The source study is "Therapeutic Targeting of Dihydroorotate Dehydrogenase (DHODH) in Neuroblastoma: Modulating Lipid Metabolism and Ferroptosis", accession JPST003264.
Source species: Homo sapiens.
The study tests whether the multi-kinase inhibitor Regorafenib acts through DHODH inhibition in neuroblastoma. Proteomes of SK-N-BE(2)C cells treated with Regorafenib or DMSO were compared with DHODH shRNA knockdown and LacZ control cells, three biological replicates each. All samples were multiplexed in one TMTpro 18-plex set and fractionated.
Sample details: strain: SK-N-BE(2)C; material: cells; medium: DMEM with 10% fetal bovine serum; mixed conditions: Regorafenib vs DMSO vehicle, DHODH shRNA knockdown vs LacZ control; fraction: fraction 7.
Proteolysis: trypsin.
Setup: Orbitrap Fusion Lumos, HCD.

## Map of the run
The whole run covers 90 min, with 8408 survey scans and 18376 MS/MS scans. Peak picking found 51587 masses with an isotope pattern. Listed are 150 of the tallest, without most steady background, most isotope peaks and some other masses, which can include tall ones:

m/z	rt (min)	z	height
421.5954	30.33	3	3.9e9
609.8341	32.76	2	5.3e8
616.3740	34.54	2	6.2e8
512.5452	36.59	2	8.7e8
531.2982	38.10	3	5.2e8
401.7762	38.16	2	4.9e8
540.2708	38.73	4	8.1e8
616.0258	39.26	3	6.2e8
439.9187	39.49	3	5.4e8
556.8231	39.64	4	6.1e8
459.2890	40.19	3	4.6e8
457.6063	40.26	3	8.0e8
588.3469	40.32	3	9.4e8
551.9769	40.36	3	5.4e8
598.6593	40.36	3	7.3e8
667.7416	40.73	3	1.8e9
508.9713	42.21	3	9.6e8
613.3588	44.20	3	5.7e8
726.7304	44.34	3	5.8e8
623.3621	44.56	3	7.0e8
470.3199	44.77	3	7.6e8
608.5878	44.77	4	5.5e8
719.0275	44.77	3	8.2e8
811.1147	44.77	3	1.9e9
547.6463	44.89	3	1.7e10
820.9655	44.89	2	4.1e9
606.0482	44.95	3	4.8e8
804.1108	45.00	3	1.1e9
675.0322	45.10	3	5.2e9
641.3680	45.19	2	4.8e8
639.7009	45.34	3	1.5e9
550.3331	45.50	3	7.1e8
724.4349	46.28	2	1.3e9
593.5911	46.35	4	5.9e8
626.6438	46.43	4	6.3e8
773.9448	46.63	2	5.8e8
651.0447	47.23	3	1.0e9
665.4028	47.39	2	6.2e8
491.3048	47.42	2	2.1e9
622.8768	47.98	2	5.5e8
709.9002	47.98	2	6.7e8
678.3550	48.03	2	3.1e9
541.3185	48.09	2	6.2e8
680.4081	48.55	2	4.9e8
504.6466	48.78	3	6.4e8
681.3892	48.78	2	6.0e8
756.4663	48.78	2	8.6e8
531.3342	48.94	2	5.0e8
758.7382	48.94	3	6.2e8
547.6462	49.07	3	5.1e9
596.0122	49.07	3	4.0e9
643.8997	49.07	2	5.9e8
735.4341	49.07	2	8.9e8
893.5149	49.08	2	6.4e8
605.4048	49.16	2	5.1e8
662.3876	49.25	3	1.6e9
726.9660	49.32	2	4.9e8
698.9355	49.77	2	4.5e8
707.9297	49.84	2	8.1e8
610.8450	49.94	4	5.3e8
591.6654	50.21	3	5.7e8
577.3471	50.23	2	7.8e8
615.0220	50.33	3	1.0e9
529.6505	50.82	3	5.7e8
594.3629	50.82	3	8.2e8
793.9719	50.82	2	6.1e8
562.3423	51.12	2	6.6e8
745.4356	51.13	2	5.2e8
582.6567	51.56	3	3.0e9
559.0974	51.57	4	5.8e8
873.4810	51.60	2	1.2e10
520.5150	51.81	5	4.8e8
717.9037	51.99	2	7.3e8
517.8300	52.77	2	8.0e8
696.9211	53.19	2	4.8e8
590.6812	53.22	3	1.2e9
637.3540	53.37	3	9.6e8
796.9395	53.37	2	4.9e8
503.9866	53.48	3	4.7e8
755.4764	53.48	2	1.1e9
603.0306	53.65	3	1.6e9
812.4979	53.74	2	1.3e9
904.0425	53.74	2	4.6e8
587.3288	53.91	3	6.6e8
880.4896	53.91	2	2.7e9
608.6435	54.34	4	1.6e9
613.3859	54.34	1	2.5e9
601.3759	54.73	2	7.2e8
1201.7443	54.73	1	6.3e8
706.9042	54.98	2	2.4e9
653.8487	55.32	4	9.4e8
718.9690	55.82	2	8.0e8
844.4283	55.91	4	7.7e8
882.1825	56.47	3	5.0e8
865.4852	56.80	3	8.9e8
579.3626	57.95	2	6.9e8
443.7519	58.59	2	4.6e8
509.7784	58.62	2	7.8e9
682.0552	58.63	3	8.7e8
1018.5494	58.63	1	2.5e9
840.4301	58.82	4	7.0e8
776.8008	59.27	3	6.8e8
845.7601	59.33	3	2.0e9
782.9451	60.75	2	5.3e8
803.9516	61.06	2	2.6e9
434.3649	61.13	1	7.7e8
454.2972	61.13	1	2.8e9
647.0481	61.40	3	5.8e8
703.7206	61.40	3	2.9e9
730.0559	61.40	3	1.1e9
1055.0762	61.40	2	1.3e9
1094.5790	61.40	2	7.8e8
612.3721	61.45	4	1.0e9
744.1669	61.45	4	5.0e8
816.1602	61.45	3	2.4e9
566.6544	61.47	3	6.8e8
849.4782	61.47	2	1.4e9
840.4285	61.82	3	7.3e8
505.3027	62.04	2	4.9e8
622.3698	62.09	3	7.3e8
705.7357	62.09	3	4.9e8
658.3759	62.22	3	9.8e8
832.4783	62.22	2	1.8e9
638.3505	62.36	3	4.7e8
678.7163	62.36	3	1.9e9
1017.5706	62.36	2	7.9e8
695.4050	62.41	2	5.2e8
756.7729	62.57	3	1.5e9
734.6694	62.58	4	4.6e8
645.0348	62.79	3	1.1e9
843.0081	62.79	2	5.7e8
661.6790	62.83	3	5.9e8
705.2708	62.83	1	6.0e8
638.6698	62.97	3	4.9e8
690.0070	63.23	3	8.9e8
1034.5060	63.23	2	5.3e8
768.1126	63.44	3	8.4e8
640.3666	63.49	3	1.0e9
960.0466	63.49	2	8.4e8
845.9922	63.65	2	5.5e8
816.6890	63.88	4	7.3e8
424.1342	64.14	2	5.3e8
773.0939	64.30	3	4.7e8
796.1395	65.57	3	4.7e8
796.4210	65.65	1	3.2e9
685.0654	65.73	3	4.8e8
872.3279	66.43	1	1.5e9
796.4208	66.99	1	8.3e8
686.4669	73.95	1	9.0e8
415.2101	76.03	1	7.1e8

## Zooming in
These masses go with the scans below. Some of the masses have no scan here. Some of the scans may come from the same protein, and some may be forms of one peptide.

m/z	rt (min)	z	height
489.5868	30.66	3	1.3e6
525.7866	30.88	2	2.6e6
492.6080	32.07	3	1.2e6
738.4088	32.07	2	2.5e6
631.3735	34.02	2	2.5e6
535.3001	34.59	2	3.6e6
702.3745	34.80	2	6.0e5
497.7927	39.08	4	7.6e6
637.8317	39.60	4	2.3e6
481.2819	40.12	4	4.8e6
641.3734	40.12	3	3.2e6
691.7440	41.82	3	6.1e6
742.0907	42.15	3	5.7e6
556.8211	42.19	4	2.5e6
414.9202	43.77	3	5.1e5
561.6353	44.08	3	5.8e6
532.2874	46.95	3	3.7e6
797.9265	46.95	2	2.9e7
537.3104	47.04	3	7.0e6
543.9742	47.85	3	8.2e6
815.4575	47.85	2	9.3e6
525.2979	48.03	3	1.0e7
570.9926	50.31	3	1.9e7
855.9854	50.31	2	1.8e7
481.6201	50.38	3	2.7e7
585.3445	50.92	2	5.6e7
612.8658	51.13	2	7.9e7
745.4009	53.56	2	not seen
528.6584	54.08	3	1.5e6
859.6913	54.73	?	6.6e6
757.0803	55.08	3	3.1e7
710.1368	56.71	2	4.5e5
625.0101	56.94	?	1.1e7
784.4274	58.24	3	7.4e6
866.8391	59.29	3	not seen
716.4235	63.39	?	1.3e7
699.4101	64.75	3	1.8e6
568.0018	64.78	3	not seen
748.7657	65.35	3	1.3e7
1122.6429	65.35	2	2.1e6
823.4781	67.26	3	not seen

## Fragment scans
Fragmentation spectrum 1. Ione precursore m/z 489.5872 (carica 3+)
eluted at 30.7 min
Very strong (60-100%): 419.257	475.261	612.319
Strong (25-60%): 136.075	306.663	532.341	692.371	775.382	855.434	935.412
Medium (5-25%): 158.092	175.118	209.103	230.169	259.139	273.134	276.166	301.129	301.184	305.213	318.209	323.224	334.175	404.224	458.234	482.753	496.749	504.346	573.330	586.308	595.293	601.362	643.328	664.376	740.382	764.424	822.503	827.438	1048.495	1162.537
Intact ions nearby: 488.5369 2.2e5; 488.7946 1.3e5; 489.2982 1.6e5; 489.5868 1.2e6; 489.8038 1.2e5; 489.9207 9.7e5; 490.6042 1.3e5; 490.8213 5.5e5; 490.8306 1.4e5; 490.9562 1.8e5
Fragment assignments: y(1) +R at 175.118, y(2) +T at 276.166, y(3) +Q at 404.224, y(4) +A at 475.261, y(5) +H at 612.319, y(5)++ at 306.663, y(6) +Y at 775.382, y(7) +C(+57.02) at 935.412, y(8) +L at 1048.495, b(1) +(+304.21)-N at 419.257, b(2) +L at 532.341, b(3) +C(+57.02) at 692.371, b(4) +Y at 855.434, b(5)++ +H at 496.749, y(1)-NH3 at 158.092, y(2)-NH3 at 259.139, y(4)-NH3 at 458.234, y(5)-NH3 at 595.293, a(2) at 504.346, a(3) at 664.376, a(4) at 827.438, int(HA) at 209.103, int(YH-CO) at 273.134, int(YH) at 301.129, imm Y at 136.075, tag ion at 305.213
Sequence: (+304.21)-NLC(+57.02)YHAQTR [confident]
Source protein: E3 ubiquitin-protein ligase HUWE1 (HUWE1, Q7Z6Z7)

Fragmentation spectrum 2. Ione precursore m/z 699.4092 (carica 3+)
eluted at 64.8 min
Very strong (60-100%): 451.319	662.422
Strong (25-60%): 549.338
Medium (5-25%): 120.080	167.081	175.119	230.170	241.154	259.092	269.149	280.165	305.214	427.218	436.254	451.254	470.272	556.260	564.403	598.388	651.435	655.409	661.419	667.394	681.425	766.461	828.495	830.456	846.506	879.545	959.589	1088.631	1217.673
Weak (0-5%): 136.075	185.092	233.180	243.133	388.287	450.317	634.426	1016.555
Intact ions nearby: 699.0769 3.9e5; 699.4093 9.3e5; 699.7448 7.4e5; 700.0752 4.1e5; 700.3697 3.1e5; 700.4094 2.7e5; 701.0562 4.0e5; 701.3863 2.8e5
Fragment assignments: y(1) +K(+304.21) at 451.319, y(2) +L at 564.403, y(3) +S at 651.435, y(4) +D at 766.461, y(5) +L at 879.545, b(1) +(+304.21)-M at 436.254, b(2) +I at 549.338, b(3) +I at 662.422, b(5) +PS at 846.506, b(6) +L at 959.589, b(7) +E at 1088.631, b(8) +E at 1217.673, b(5)-H2O at 828.495, a(3) at 634.426, int(PS-H2O) at 167.081, int(PS) at 185.092, int(LE) at 243.133, int(EE) at 259.092, int(PSLE) at 427.218, int(PSLEE) at 556.260, tag ion at 305.214
Sequence: (+304.21)-MIIPSLEELDSLK(+304.21) [confident]
Source protein: Nucleolar and spindle-associated protein 1 (NUSAP1, Q9BXS6)

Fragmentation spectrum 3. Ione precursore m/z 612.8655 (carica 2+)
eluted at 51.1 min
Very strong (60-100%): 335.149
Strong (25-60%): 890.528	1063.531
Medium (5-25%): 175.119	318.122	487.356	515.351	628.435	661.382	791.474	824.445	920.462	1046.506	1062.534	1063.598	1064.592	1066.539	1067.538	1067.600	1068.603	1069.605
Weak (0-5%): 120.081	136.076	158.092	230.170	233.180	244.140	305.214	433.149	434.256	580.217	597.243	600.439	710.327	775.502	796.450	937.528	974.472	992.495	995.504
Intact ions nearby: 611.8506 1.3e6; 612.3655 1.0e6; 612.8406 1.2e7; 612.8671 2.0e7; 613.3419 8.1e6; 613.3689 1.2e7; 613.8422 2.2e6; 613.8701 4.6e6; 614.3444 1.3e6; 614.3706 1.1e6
Fragment assignments: y(1) +R at 175.119, y(6) at 791.474, b(1) +(+304.21)-E at 434.256, b(3) +IN at 661.382, b(4) +Y at 824.445, b(5) +I at 937.528, y(1)-NH3 at 158.092, a(4) at 796.450, imm Y at 136.076, tag ion at 305.214
Sequence: (+304.21)-EINYILR [probable]
Source protein: E3 ubiquitin-protein ligase HUWE1 (HUWE1, Q7Z6Z7)

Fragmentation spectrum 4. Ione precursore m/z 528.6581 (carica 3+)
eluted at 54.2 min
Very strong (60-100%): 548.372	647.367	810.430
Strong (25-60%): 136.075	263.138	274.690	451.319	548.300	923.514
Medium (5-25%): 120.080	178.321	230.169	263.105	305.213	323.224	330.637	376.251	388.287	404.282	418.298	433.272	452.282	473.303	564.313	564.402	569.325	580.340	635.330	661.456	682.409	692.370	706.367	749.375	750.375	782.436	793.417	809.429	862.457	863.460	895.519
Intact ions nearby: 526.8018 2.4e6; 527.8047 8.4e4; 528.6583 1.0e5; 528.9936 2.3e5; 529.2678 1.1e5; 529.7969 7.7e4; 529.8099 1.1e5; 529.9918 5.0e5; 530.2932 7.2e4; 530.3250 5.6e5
Fragment assignments: y(1) +K(+304.21) at 451.319, y(2) +P at 548.372, y(2)++ at 274.690, y(3) +L at 661.456, b(1) +(+304.21)-Q at 433.272, b(2) +D at 548.300, b(3) +V at 647.367, b(4) +Y at 810.430, b(5) +L at 923.514, a(4) at 782.436, a(5) at 895.519, int(VY) at 263.138, imm Y at 136.075, tag ion at 305.213
Sequence: (+304.21)-QDVYLLPK(+304.21) [confident]
Source protein: S-adenosylhomocysteine hydrolase-like protein 1 (AHCYL1, O43865) (or a close relative)

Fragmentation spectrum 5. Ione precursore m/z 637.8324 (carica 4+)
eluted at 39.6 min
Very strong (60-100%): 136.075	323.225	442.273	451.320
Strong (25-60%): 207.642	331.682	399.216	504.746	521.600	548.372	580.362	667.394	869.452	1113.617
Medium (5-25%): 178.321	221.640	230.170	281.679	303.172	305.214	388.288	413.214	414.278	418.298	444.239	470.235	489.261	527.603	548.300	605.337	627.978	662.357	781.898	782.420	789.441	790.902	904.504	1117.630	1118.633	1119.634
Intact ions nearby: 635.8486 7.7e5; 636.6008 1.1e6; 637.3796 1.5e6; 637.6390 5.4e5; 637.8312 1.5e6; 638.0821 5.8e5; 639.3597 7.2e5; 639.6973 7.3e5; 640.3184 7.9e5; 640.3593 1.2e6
Fragment assignments: none
Sequence: no peptide assigned

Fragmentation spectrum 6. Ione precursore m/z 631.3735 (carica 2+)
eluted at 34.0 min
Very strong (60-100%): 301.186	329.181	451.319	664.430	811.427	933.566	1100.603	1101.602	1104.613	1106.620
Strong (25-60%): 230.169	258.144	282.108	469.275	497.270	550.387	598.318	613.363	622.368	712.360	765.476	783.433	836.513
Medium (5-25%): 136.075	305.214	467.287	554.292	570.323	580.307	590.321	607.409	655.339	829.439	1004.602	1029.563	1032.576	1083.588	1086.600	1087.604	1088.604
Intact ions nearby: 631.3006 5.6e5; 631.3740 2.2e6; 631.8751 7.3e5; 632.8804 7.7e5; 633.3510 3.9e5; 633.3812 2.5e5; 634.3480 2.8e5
Fragment assignments: y(1) +K(+304.21) at 451.319, y(2) +V at 550.387, y(4) +NT at 765.476, b(4) at 497.270, b(6) +NT at 712.360, b(7) +V at 811.427, a(4) at 469.275, a(7) at 783.433, parent-H2O++ at 622.368, int(INT) at 329.181, tag ion at 305.214
Sequence: (+42.01)-QNVINTVK(+304.21) [likely]; or (+42.01)-QNVITNVK(+304.21) [unlikely]
The peaks leave doubt about the order of one residue pair.
Source protein: Ubiquitin-like-conjugating enzyme ATG3 (ATG3, Q9NT62), if the peptide is right

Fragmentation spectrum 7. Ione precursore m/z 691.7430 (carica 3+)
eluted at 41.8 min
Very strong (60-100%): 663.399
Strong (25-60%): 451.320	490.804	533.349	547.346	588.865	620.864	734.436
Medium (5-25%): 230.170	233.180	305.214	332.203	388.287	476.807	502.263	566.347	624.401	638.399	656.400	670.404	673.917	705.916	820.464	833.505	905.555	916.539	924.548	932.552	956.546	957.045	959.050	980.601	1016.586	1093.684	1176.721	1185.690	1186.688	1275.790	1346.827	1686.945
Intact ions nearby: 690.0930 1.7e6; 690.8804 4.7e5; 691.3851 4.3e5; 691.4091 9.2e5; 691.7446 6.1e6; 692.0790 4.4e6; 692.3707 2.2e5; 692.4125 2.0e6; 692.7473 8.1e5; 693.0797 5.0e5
Fragment assignments: y(1) +K(+304.21) at 451.320, y(2) +D at 566.347, y(3) +P at 663.399, y(3)++ at 332.203, y(4) +A at 734.436, y(5) +V at 833.505, b(3) +(+304.21)-K(+304.21)NE at 980.601, b(3)++ at 490.804, b(4) +I at 1093.684, b(4)++ at 547.346, b(5)++ +M(+15.99) at 620.864, b(6)++ +V at 670.404, b(7)++ +A at 705.916, y(6)-CH4SO at 916.539, b(5)-CH4SO at 1176.721, b(6)-CH4SO at 1275.790, b(7)-CH4SO at 1346.827, tag ion at 305.214
Sequence: (+304.21)-K(+304.21)NEIM(+15.99)VAPDK(+304.21) [confident]
Source protein: Dynein light chain roadblock-type 1 (DYNLRB1, Q9NP97)

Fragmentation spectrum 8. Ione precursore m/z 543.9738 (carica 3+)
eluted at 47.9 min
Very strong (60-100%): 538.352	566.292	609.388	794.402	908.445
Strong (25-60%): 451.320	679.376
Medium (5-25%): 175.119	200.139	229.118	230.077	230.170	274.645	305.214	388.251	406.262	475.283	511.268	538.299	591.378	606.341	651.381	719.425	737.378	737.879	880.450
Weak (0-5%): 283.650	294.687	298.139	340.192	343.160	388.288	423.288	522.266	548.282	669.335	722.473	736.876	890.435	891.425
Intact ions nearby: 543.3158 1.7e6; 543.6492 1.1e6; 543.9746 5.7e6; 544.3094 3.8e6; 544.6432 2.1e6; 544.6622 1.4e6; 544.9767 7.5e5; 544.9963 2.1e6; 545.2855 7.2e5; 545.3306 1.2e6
Fragment assignments: y(1) +K(+304.21) at 451.320, y(2) +S at 538.352, y(3) +A at 609.388, y(4) +L at 722.473, b(1) +(+304.21)-T at 406.262, b(2) +C(+57.02) at 566.292, b(3) +L at 679.376, b(4) +D at 794.402, b(5) +N at 908.445, y(3)-H2O at 591.378, b(2)-H2O at 548.282, b(5)-H2O at 890.435, b(5)-NH3 at 891.425, a(3) at 651.381, a(5) at 880.450, parent-NH3+++ at 538.299, int(LD) at 229.118, int(DN) at 230.077, int(LDN) at 343.160, tag ion at 305.214
Sequence: (+304.21)-TC(+57.02)LDNLASK(+304.21) [confident]
Source protein: Ras GTPase-activating-like protein IQGAP1 (IQGAP1, P46940)

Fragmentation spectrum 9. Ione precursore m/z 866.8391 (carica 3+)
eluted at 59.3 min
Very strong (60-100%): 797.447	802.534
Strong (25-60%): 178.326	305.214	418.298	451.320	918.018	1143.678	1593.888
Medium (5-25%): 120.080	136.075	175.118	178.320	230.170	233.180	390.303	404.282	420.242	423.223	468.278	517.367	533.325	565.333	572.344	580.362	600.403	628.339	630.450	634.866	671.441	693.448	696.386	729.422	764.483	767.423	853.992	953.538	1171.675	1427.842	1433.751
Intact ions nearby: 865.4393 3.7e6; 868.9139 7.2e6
Fragment assignments: y(1) +K(+304.21) at 451.320, y(2) +E at 580.362, y(3) +L at 693.448, y(4) +A at 764.483, y(10) at 1427.842, b(1) +(+304.21)-V at 404.282, b(2) +E at 533.325, b(9) at 1171.675, b(10)++ +P at 634.866, b(13) +PLD at 1593.888, b(13)++ at 797.447, b(14)++ +L at 853.992, b(15)++ +Q at 918.018, b(16)++ +A at 953.538, b(4)-NH3 at 729.422, a(9) at 1143.678, int(PPLD) at 423.223, tag ion at 305.214
Sequence: (+304.21)-VEGRPGASLPPLDLQALEK(+304.21) [confident]
Source protein: Pyruvate carboxylase, mitochondrial (PC, P11498)

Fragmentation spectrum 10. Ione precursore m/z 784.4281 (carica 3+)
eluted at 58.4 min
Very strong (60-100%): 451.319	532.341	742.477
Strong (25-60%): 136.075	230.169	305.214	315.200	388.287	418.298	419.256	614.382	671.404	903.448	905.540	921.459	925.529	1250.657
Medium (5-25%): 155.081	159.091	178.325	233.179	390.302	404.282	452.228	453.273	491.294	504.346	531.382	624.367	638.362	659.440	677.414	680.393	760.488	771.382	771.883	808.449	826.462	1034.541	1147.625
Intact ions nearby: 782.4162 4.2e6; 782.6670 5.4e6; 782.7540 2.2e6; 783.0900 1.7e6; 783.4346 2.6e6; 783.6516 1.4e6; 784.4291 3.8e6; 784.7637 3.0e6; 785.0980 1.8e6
Fragment assignments: y(1) +K(+304.21) at 451.319, y(2) +Y at 614.382, y(3) +G at 671.404, b(7) at 921.459, b(8) +L at 1034.541, b(9) +L at 1147.625, b(7)-H2O at 903.448, imm Y at 136.075, tag ion at 305.214
Sequence: (+304.21)-TANEGGSLLYEQLGYK(+304.21) [probable]
Source protein: Sodium-coupled neutral amino acid symporter 2 (SLC38A2, Q96QD8)

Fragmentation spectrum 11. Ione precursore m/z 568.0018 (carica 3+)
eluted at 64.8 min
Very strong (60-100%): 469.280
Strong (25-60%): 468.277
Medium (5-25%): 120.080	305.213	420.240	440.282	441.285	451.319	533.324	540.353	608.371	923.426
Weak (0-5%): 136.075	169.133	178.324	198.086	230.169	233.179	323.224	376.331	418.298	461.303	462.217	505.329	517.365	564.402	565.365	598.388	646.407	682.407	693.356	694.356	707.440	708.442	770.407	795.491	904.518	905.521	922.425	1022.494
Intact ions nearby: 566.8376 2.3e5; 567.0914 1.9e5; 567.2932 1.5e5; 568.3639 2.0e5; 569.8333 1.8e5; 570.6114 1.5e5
Fragment assignments: b(1) +(+304.21)-L at 418.298, b(3) +ID at 646.407, imm F at 120.080, tag ion at 305.213
Sequence: (+304.21)-LIDLEHLLFER [unlikely]; or (+304.21)-DIIEYAELK(+304.21) [unlikely]
The fragments do not clearly separate these candidates.
Source protein: E3 ubiquitin-protein ligase RNF168 (RNF168, Q8IYW5), if the peptide is right

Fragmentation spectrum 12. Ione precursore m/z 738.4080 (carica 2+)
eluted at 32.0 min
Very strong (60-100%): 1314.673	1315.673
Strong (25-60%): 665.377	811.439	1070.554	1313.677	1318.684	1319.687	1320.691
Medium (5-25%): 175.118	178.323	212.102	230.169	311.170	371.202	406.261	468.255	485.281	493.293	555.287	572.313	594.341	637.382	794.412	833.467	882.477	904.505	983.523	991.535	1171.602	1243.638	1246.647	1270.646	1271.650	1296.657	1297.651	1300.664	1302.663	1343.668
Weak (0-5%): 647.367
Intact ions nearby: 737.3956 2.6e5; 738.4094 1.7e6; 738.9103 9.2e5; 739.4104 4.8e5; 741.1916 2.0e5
Fragment assignments: y(1) +R at 175.118, y(4) +PNV at 485.281, y(5) +S at 572.313, y(8) +PAA at 811.439, y(9) +A at 882.477, y(10) +T at 983.523, y(11) +S at 1070.554, b(1) +(+304.21)-T at 406.261, b(2) +S at 493.293, b(3) +T at 594.341, b(4) +A at 665.377, b(6) +PA at 833.467, b(7) +A at 904.505, b(8) +S at 991.535, y(3)-NH3 at 371.202, y(4)-NH3 at 468.255, y(5)-NH3 at 555.287, y(8)-NH3 at 794.412, b(4)-H2O at 647.367, a(4) at 637.382, int(PNV) at 311.170
Sequence: (+304.21)-TSTAPAASPNVR [confident]
Source protein: Pyruvate carboxylase, mitochondrial (PC, P11498)

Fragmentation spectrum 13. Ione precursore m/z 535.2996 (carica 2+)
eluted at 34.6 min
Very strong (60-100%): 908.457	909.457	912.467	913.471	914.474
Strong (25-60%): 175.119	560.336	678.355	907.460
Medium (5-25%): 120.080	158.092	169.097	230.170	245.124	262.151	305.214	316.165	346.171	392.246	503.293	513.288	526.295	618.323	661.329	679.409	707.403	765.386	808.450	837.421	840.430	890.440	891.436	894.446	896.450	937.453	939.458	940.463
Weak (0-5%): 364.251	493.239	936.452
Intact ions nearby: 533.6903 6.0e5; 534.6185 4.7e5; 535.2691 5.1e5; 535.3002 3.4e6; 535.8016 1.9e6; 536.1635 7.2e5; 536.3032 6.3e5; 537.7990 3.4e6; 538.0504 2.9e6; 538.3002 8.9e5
Fragment assignments: y(1) +R at 175.119, y(2) +S at 262.151, y(6) at 678.355, b(1) +(+304.21)-S at 392.246, b(3) +PA at 560.336, b(4) +F at 707.403, b(5) +T at 808.450, y(1)-NH3 at 158.092, y(2)-NH3 at 245.124, y(3)-NH3 at 346.171, y(4)-NH3 at 493.239, y(6)-NH3 at 661.329, a(1) at 364.251, a(4) at 679.409, parent-H2O++ at 526.295, int(PAF) at 316.165, imm F at 120.080, tag ion at 305.214
Sequence: (+304.21)-SPAFTSR [confident]
Source protein: E3 ubiquitin-protein ligase HUWE1 (HUWE1, Q7Z6Z7)

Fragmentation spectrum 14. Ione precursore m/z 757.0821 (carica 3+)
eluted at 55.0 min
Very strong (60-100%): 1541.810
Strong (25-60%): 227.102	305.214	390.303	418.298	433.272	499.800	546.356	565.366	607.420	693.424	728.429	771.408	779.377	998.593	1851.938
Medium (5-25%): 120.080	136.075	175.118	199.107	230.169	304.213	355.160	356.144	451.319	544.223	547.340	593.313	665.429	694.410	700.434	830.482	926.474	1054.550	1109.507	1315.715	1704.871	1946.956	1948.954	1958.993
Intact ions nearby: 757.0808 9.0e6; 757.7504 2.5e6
Fragment assignments: y(1) +K(+304.21) at 451.319, y(2) +R at 607.420, y(2)++ at 304.213, y(5) +IYD at 998.593, y(5)++ at 499.800, y(8) +TTD at 1315.715, y(10) +PE at 1541.810, y(10)++ at 771.408, y(11) +Y at 1704.871, y(12) +F at 1851.938, y(12)++ at 926.474, b(1) +(+304.21)-I at 418.298, b(2) +F at 565.366, b(3) +Y at 728.429, a(1) at 390.303, a(3) at 700.434, int(PE-CO) at 199.107, int(PE) at 227.102, int(PETTD) at 544.223, imm F at 120.080, imm Y at 136.075, tag ion at 305.214
Sequence: (+304.21)-IFYPETTDIYDRK(+304.21) [confident]
Source protein: Ras GTPase-activating-like protein IQGAP1 (IQGAP1, P46940)

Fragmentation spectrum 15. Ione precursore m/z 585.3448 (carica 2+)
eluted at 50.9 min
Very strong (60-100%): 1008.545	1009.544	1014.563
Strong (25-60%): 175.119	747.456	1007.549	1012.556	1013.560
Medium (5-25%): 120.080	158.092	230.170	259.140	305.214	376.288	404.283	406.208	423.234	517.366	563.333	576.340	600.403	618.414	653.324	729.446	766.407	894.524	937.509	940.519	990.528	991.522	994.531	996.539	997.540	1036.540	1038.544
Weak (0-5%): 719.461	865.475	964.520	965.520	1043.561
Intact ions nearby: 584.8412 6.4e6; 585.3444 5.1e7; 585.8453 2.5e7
Fragment assignments: y(1) +R at 175.119, y(3) +FT at 423.234, y(5) +TE at 653.324, y(6) +L at 766.407, b(1) +(+304.21)-V at 404.283, b(2) +L at 517.366, b(3) +T at 618.414, b(4) +E at 747.456, b(5) +F at 894.524, y(1)-NH3 at 158.092, y(2)-NH3 at 259.140, y(3)-NH3 at 406.208, b(3)-H2O at 600.403, b(4)-H2O at 729.446, a(1) at 376.288, a(4) at 719.461, parent-H2O++ at 576.340, imm F at 120.080, tag ion at 305.214
Sequence: (+304.21)-VLTEFTR [confident]
Source protein: Importin-9 (IPO9, Q96P70)

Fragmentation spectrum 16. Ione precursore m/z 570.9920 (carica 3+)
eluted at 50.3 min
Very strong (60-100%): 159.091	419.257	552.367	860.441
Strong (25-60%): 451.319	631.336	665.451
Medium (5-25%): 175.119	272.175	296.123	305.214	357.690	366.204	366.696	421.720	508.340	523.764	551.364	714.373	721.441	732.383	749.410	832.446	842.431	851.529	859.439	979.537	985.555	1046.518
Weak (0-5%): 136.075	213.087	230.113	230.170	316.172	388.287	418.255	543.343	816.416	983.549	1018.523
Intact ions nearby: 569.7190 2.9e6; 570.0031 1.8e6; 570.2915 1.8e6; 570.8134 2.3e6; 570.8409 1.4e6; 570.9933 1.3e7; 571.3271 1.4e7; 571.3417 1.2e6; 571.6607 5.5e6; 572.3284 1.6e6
Fragment assignments: y(1) +K(+304.21) at 451.319, y(2) +T at 552.367, y(3) +I at 665.451, y(4) +W at 851.529, b(1) +(+304.21)-N at 419.257, b(3) +PD at 631.336, b(4) +T at 732.383, b(5) +Q at 860.441, b(6) +W at 1046.518, b(4)-H2O at 714.373, b(5)-H2O at 842.431, a(5) at 832.446, a(6) at 1018.523, int(PD) at 213.087, int(TQ) at 230.113, imm W at 159.091, tag ion at 305.214
Sequence: (+304.21)-NPDTQWITK(+304.21) [confident]
Source protein: Large ribosomal subunit protein eL15 (RPL15, P61313)

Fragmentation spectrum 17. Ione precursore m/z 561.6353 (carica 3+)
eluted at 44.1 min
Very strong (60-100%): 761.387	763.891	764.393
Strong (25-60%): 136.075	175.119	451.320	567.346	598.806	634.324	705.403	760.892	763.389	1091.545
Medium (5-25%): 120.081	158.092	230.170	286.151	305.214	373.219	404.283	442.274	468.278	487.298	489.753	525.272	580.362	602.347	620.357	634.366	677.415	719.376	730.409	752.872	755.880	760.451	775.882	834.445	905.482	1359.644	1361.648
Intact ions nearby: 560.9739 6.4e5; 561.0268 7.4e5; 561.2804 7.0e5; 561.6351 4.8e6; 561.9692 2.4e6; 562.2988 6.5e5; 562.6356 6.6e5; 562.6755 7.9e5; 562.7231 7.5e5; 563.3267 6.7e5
Fragment assignments: y(1) +R at 175.119, y(5) at 487.298, y(6) +F at 634.366, y(7) +A at 705.403, y(8) +E at 834.445, y(9) +A at 905.482, y(11) +GE at 1091.545, b(6)++ at 489.753, b(7)++ +A at 525.272, b(8)++ +F at 598.806, b(9)++ +A at 634.324, b(11)++ +IG at 719.376, y(1)-NH3 at 158.092, y(3)-NH3 at 286.151, b(4)-NH3 at 761.387, imm F at 120.081, tag ion at 305.214
Sequence: (+304.21)-MRGEAEAFAIGAR [confident]
Source protein: Flotillin-1 (FLOT1, O75955)

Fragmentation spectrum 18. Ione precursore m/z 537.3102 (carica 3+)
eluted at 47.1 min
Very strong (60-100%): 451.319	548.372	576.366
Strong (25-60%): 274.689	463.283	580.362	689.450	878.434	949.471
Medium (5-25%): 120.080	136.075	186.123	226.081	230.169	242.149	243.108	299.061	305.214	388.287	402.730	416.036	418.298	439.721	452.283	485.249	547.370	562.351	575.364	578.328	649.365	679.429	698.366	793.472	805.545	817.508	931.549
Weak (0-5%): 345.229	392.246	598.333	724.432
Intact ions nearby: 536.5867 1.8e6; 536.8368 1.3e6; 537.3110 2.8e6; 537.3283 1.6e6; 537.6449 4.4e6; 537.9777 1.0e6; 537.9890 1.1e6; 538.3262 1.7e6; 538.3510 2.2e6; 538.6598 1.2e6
Fragment assignments: y(1) +K(+304.21) at 451.319, y(2) +P at 548.372, y(2)++ at 274.689, b(1) +(+304.21)-I at 418.298, b(2) +C(+57.02) at 578.328, b(3) +A at 649.365, b(5) +ND at 878.434, b(6) +A at 949.471, tag ion at 305.214
Sequence: (+304.21)-IC(+57.02)ANDAIPK(+304.21) [confident]
Source protein: Translation machinery-associated protein 16 (TMA16, Q96EY4)
Probably mixed in: (+304.21)-SAIIQNVEK(+304.21) [z=3] - b(2) at 463.283, b(3) at 576.366, y(2) at 580.362, y(3) at 679.429, b(4) at 689.450, y(4) at 793.472, b(5) at 817.508, b(6) at 931.549

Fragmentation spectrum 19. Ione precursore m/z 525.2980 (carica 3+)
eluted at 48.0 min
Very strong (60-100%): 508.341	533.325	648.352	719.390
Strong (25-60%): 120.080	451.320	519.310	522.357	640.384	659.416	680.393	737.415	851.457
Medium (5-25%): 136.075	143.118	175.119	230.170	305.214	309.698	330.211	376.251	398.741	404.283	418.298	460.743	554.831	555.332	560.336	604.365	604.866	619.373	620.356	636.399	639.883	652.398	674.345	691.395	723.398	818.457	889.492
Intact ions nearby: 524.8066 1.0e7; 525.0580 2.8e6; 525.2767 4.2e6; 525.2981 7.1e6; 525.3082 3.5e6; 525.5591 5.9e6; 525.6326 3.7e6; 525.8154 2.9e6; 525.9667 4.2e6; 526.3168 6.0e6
Fragment assignments: y(1) +K(+304.21) at 451.320, y(2) +G at 508.341, y(3) +Q at 636.399, b(1) +(+304.21)-L at 418.298, b(2) +D at 533.325, b(3) +F at 680.393, b(4) +G at 737.415, b(5) +N at 851.457, y(3)-NH3 at 619.373, a(3) at 652.398, imm F at 120.080, tag ion at 305.214
Sequence: (+304.21)-LDFGNSQGK(+304.21) [confident]
Source protein: Gamma-glutamylcyclotransferase (GGCT, O75223)
Probably mixed in: (+304.21)-VDEAVAVLQAHHAK(+304.21) [z=4] - b(2) at 519.310, y(2) at 522.357, b(3) at 648.352, y(3) at 659.416, b(4) at 719.390, b(5) at 818.457, b(6) at 889.492

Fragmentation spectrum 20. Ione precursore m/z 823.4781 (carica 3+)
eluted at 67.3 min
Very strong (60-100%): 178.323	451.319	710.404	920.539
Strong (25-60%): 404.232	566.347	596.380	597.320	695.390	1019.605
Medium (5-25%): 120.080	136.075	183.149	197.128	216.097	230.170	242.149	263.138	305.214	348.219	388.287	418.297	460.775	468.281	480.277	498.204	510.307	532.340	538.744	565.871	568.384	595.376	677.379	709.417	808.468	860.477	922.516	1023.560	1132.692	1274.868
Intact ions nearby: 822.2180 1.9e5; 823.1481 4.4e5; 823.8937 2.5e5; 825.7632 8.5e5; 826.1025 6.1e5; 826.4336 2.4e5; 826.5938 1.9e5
Fragment assignments: y(1) +K(+304.21) at 451.319, y(2) +D at 566.347, y(3) +E at 695.390, y(4) +I at 808.468, y(5) +N at 922.516, y(6) +T at 1023.560, b(1) +(+304.21)-Y at 468.281, b(2) +E at 597.320, b(3) +L at 710.404, b(5) +PL at 920.539, b(6) +V at 1019.605, b(7) +I at 1132.692, y(3)-H2O at 677.379, int(TN) at 216.097, int(IQ) at 242.149, imm Y at 136.075, tag ion at 305.214
Sequence: (+304.21)-YELPLVIQALTNIEDK(+304.21) with an M+1 precursor [probable]
Source protein: Sodium-coupled neutral amino acid symporter 2 (SLC38A2, Q96QD8)

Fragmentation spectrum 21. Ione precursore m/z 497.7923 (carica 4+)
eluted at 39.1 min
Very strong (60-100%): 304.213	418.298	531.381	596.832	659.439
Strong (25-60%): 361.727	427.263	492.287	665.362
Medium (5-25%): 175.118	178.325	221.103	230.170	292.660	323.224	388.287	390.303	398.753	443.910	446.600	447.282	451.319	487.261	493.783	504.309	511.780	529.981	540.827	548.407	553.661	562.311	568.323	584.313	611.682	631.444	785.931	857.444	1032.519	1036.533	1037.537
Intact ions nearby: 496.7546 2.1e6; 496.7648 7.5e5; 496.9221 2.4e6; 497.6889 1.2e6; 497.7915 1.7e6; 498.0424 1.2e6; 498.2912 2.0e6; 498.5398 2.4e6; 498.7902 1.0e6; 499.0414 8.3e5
Fragment assignments: y(1) +R at 175.118, y(2)++ +K(+304.21) at 304.213, y(3)++ +D at 361.727, y(6)++ +NAD at 511.780, y(7)++ +I at 568.323, y(8)++ +G at 596.832, y(9)++ +H at 665.362, y(9)+++ at 443.910, y(11)++ +LQ at 785.931, b(1) +(+304.21)-L at 418.298, b(2) +L at 531.381, b(3) +Q at 659.439, b(4)++ +H at 398.753, b(5)++ +G at 427.263, b(7)++ +IN at 540.827, a(1) at 390.303, a(3) at 631.444
Sequence: (+304.21)-LLQHGINADDK(+304.21)R [confident]
Source protein: Importin-9 (IPO9, Q96P70)

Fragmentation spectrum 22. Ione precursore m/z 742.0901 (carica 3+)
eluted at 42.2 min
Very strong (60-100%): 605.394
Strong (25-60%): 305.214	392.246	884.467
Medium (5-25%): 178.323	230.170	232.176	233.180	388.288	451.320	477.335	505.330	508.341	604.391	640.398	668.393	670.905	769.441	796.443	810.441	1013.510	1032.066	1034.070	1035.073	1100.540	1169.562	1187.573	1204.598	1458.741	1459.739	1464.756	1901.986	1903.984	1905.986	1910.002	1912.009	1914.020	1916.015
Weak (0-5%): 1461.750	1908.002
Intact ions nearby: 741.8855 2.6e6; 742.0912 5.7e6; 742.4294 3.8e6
Fragment assignments: y(1) +K(+304.21) at 451.320, y(2) +G at 508.341, y(3) +P at 605.394, y(7)++ at 670.905, b(1) +(+304.21)-S at 392.246, b(2) +L at 505.330, b(3) +Y at 668.393, b(4) +T at 769.441, b(5) +D at 884.467, b(6) +E at 1013.510, b(7) +S at 1100.540, b(8) +S at 1187.573, b(9)++ +K(+304.21) at 810.441, b(8)-H2O at 1169.562, a(2) at 477.335, a(3) at 640.398, tag ion at 305.214
Sequence: (+304.21)-SLYTDESSK(+304.21)PGK(+304.21) [confident]
Source protein: Nucleolar and spindle-associated protein 1 (NUSAP1, Q9BXS6)

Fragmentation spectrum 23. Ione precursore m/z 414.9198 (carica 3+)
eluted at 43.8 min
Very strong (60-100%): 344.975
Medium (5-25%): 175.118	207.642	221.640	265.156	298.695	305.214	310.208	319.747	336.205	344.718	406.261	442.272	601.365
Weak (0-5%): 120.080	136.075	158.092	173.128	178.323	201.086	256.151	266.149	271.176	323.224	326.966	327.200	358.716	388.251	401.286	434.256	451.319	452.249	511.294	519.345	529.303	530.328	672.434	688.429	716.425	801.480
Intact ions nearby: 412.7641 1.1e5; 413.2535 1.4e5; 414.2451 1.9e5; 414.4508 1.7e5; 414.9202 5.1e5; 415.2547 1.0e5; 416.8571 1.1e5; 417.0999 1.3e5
Fragment assignments: y(1) +R at 175.118, y(3) +IL at 401.286, y(4) +E at 530.328, y(5) +A at 601.365, y(7) +SL at 801.480, b(1) +(+304.21)-H at 442.272, b(1)++ at 221.640, b(2) +S at 529.303, b(2)++ at 265.156, y(1)-NH3 at 158.092, y(2)-NH3 at 271.176, b(2)-H2O at 511.294, b(2)-H2O++ at 256.151, tag ion at 305.214
Sequence: (+304.21)-HSLAEILR [confident]
Source protein: ATP-dependent DNA helicase DDX31 (DDX31, Q9H8H2)

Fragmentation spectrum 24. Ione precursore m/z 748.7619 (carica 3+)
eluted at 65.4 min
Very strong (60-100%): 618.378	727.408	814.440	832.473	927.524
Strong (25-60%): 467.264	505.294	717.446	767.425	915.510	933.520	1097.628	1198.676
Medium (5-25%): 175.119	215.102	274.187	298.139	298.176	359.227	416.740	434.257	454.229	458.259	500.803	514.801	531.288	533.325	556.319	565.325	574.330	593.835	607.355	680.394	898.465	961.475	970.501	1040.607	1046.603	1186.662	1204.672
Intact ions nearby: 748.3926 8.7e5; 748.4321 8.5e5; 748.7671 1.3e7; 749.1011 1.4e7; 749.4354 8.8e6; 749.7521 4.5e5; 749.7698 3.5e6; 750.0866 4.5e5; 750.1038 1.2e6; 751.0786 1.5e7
Fragment assignments: y(1) +R at 175.119, y(2) +V at 274.187, y(4) +QE at 531.288, y(6) +PV at 727.408, y(7) +S at 814.440, y(8) +L at 927.524, y(9) +I at 1040.607, y(10) +G at 1097.628, y(11) +T at 1198.676, b(1) +(+304.21)-E at 434.257, b(2) +A at 505.294, b(3) +L at 618.378, b(4) +V at 717.446, b(5) +D at 832.473, b(6) +T at 933.520, b(7) +L at 1046.603, b(9) +TG at 1204.672, b(6)-H2O at 915.510, b(9)-H2O at 1186.662, int(VD) at 215.102, int(LSP) at 298.176, int(PVQE) at 454.229
Sequence: (+304.21)-EALVDTLTGILSPVQEVR [confident]
Source protein: Importin-9 (IPO9, Q96P70)

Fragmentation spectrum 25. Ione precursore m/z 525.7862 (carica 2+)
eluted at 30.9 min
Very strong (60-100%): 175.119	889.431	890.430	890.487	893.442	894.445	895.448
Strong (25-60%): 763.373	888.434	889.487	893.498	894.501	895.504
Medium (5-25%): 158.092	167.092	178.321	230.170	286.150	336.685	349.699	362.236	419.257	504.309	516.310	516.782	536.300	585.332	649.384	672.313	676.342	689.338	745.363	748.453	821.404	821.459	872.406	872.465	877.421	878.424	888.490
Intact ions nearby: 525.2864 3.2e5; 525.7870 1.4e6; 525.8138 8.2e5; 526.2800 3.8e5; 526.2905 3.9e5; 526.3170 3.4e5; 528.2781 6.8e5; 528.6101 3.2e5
Fragment assignments: y(1) +R at 175.119, y(6) at 689.338, b(1) +(+304.21)-G at 362.236, b(3) +PG at 516.310, b(4) +C(+57.02) at 676.342, b(5) +S at 763.373, y(1)-NH3 at 158.092, y(6)-NH3 at 672.313, b(5)-H2O at 745.363, parent-H2O++ at 516.782
Sequence: (+304.21)-GPGC(+57.02)SLR [confident]
Source protein: Exosome complex component RRP46 (EXOSC5, Q9NQT4)

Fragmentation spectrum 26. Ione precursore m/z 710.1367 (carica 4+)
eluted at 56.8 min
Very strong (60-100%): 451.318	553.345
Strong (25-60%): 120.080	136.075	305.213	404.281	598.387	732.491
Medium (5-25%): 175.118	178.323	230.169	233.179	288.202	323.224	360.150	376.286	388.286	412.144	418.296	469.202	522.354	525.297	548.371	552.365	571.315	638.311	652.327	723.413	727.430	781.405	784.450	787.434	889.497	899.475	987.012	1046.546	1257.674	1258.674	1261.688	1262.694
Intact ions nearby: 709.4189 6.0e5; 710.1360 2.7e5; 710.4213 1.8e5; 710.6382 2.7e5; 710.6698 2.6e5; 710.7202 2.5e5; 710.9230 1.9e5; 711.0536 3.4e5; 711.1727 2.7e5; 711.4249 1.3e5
Fragment assignments: y(1) +K(+304.21) at 451.318, y(2) +F at 598.387, y(3) +E at 727.430, y(4) +G at 784.450, y(5) +N(+0.98) at 899.475, y(6) +F at 1046.546, b(1) +(+304.21)-V at 404.281, b(5)++ at 553.345, b(8)++ +PEN at 723.413, a(1) at 376.286, int(PENQ) at 469.202, imm F at 120.080, tag ion at 305.213
Sequence: (+304.21)-VPDGK(+304.21)PENQFAFN(+0.98)GEFK(+304.21) [probable]
Source protein: Inorganic pyrophosphatase 2, mitochondrial (PPA2, Q9H2U2)

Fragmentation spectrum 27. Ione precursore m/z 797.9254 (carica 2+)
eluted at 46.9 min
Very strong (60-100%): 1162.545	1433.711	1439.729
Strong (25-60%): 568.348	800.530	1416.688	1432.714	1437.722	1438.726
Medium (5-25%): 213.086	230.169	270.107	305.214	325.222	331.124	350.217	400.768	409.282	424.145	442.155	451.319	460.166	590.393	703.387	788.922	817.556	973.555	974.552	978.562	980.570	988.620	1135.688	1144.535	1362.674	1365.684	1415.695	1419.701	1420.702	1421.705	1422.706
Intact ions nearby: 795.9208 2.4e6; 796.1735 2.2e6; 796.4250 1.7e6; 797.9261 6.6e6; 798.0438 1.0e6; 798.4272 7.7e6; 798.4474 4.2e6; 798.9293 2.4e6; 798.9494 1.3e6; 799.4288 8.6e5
Fragment assignments: y(1) +K(+304.21) at 451.319, y(4) +PLR at 817.556, y(6) +GN at 988.620, y(7) +F at 1135.688, y(7)++ at 568.348, b(5) at 460.166, b(11) at 1144.535, y(2)-NH3 at 590.393, y(4)-NH3 at 800.530, b(2)-H2O at 213.086, b(3)-H2O at 270.107, b(5)-H2O at 442.155, parent-H2O++ at 788.922, int(TGGD) at 331.124, tag ion at 305.214
Sequence: (+42.01)-STGGDFGNPLRK(+304.21) [probable]
Source protein: Ras-related protein Rab-6A (RAB6A, P20340)

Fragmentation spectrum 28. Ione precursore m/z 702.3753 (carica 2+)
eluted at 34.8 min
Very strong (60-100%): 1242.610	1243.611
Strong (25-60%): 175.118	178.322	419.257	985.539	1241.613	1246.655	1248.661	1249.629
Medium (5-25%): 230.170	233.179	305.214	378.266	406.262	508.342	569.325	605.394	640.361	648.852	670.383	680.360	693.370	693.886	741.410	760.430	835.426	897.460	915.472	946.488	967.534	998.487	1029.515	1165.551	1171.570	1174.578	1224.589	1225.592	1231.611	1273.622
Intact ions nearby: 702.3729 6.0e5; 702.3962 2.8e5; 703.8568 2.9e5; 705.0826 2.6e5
Fragment assignments: y(1) +R at 175.118, y(8) at 835.426, y(9) +Y at 998.487, b(1) +(+304.21)-T at 406.262, b(2) +Y at 569.325, b(3) +A at 640.361, b(4) +T at 741.410, b(6) +SS at 915.472, b(7) +N at 1029.515, b(6)-H2O at 897.460, a(1) at 378.266, parent-H2O++ at 693.370, tag ion at 305.214
Sequence: (+304.21)-TYATSSNLSR [confident]
Source protein: Transcriptional repressor scratch 1 (SCRT1, Q9BWW7) (or a close relative)

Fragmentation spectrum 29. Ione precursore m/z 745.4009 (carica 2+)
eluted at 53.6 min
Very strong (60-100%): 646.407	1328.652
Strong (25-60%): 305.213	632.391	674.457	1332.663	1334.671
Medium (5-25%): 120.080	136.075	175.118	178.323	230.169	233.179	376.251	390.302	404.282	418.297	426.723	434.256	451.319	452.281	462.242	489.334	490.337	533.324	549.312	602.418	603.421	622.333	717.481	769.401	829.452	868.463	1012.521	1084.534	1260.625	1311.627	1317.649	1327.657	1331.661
Fragment assignments: y(1) +R at 175.118, y(5) at 549.312, y(8) +FTA at 868.463, y(10) +SE at 1084.534, b(3) +(+304.21)-TSE at 622.333, b(4) +F at 769.401, b(7) +TAA at 1012.521, imm F at 120.080, tag ion at 305.213
Sequence: (+304.21)-TSEFTAAFVGR [probable]
Source protein: Importin-9 (IPO9, Q96P70)

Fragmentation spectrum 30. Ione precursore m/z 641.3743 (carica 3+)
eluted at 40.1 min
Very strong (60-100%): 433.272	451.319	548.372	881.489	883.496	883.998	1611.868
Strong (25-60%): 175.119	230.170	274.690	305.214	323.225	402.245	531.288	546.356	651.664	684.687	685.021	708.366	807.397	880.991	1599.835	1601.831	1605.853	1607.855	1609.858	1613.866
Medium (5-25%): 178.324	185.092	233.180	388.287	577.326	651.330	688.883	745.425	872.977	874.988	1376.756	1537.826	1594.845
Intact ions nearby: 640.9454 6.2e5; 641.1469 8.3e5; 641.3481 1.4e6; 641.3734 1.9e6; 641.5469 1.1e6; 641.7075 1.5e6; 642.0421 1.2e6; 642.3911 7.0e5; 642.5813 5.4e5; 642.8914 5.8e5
Fragment assignments: y(1) +R at 175.119, y(3) +LN at 402.245, y(4) +E at 531.288, y(6) +FE at 807.397, y(8) +HK(+304.21) at 1376.756, y(8)++ at 688.883, y(9)++ +I at 745.425, b(1) +(+304.21)-Q at 433.272, b(2) +I at 546.356, tag ion at 305.214
Sequence: (+304.21)-QIHK(+304.21)FEELNR [confident]
Source protein: Eukaryotic translation initiation factor 3 subunit L (EIF3L, Q9Y262)

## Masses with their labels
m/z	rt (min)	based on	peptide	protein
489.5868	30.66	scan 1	(+304.21)-NLC(+57.02)YHAQTR	HUWE1
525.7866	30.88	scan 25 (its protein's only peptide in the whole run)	(+304.21)-GPGC(+57.02)SLR	EXOSC5 (rests on one peptide)
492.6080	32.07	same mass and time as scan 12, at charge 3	(+304.21)-TSTAPAASPNVR	PC
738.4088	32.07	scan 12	(+304.21)-TSTAPAASPNVR	PC
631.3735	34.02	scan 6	(+42.01)-QNVINTVK(+304.21) (uncertain)	ATG3, if the peptide is right
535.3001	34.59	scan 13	(+304.21)-SPAFTSR	HUWE1
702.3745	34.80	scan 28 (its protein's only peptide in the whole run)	(+304.21)-TYATSSNLSR	SCRT1 (or a close relative) (rests on one peptide)
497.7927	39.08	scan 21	(+304.21)-LLQHGINADDK(+304.21)R	IPO9
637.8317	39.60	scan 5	not assigned	-
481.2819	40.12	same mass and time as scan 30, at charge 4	(+304.21)-QIHK(+304.21)FEELNR	EIF3L
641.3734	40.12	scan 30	(+304.21)-QIHK(+304.21)FEELNR	EIF3L
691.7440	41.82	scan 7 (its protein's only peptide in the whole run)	(+304.21)-K(+304.21)NEIM(+15.99)VAPDK(+304.21)	DYNLRB1 (rests on one peptide)
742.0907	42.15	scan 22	(+304.21)-SLYTDESSK(+304.21)PGK(+304.21)	NUSAP1
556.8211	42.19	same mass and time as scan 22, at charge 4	(+304.21)-SLYTDESSK(+304.21)PGK(+304.21)	NUSAP1
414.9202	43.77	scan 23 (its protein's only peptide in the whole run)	(+304.21)-HSLAEILR	DDX31 (rests on one peptide)
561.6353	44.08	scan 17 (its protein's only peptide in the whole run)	(+304.21)-MRGEAEAFAIGAR	FLOT1 (rests on one peptide)
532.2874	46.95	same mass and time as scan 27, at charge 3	(+42.01)-STGGDFGNPLRK(+304.21)	RAB6A
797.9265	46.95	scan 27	(+42.01)-STGGDFGNPLRK(+304.21)	RAB6A
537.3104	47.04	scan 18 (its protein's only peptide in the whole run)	(+304.21)-IC(+57.02)ANDAIPK(+304.21)	TMA16 (rests on one peptide)
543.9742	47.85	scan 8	(+304.21)-TC(+57.02)LDNLASK(+304.21)	IQGAP1
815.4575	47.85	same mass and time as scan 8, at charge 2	(+304.21)-TC(+57.02)LDNLASK(+304.21)	IQGAP1
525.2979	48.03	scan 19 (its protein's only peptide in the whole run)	(+304.21)-LDFGNSQGK(+304.21)	GGCT (rests on one peptide)
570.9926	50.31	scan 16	(+304.21)-NPDTQWITK(+304.21)	RPL15
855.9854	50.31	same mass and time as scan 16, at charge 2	(+304.21)-NPDTQWITK(+304.21)	RPL15
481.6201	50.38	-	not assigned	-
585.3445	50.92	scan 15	(+304.21)-VLTEFTR	IPO9
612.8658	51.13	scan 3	(+304.21)-EINYILR	HUWE1
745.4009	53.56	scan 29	(+304.21)-TSEFTAAFVGR	IPO9
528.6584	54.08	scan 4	(+304.21)-QDVYLLPK(+304.21)	AHCYL1 (or a close relative)
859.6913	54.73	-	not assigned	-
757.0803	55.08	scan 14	(+304.21)-IFYPETTDIYDRK(+304.21)	IQGAP1
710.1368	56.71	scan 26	(+304.21)-VPDGK(+304.21)PENQFAFN(+0.98)GEFK(+304.21)	PPA2
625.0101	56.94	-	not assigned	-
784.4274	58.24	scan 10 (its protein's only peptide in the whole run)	(+304.21)-TANEGGSLLYEQLGYK(+304.21)	SLC38A2 (rests on one peptide)
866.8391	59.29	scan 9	(+304.21)-VEGRPGASLPPLDLQALEK(+304.21)	PC
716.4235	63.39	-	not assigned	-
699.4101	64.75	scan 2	(+304.21)-MIIPSLEELDSLK(+304.21)	NUSAP1
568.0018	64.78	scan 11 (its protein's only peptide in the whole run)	(+304.21)-LIDLEHLLFER (only a guess)	RNF168, if the peptide is right (rests on one peptide)
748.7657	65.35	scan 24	(+304.21)-EALVDTLTGILSPVQEVR	IPO9
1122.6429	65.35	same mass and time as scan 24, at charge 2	(+304.21)-EALVDTLTGILSPVQEVR	IPO9
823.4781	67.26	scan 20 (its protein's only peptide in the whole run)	(+304.21)-YELPLVIQALTNIEDK(+304.21) with an M+1 precursor	SLC38A2 (rests on one peptide)

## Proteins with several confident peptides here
- Scans 1, 3 and 13: 3 peptides of E3 ubiquitin-protein ligase HUWE1 (HUWE1, Q7Z6Z7). These scans cover residues 1866-1872, 3127-3133 and 3211-3219 of its 4374 residues.
- Scans 2 and 22: 2 peptides of Nucleolar and spindle-associated protein 1 (NUSAP1, Q9BXS6). These scans cover residues 1-13 and 163-174 of its 441 residues.
- Scans 8 and 14: 2 peptides of Ras GTPase-activating-like protein IQGAP1 (IQGAP1, P46940). These scans cover residues 131-143 and 1533-1541 of its 1657 residues.
- Scans 9 and 12: 2 peptides of Pyruvate carboxylase, mitochondrial (PC, P11498). These scans cover residues 19-30 and 974-992 of its 1178 residues.
- Scans 10 and 20: 2 peptides of Sodium-coupled neutral amino acid symporter 2 (SLC38A2, Q96QD8). These scans cover residues 125-140 and 171-186 of its 506 residues.
- Scans 15, 21, 24 and 29: 4 peptides of Importin-9 (IPO9, Q96P70). These scans cover residues 23-40, 169-175, 755-765 and 866-877 of its 1041 residues.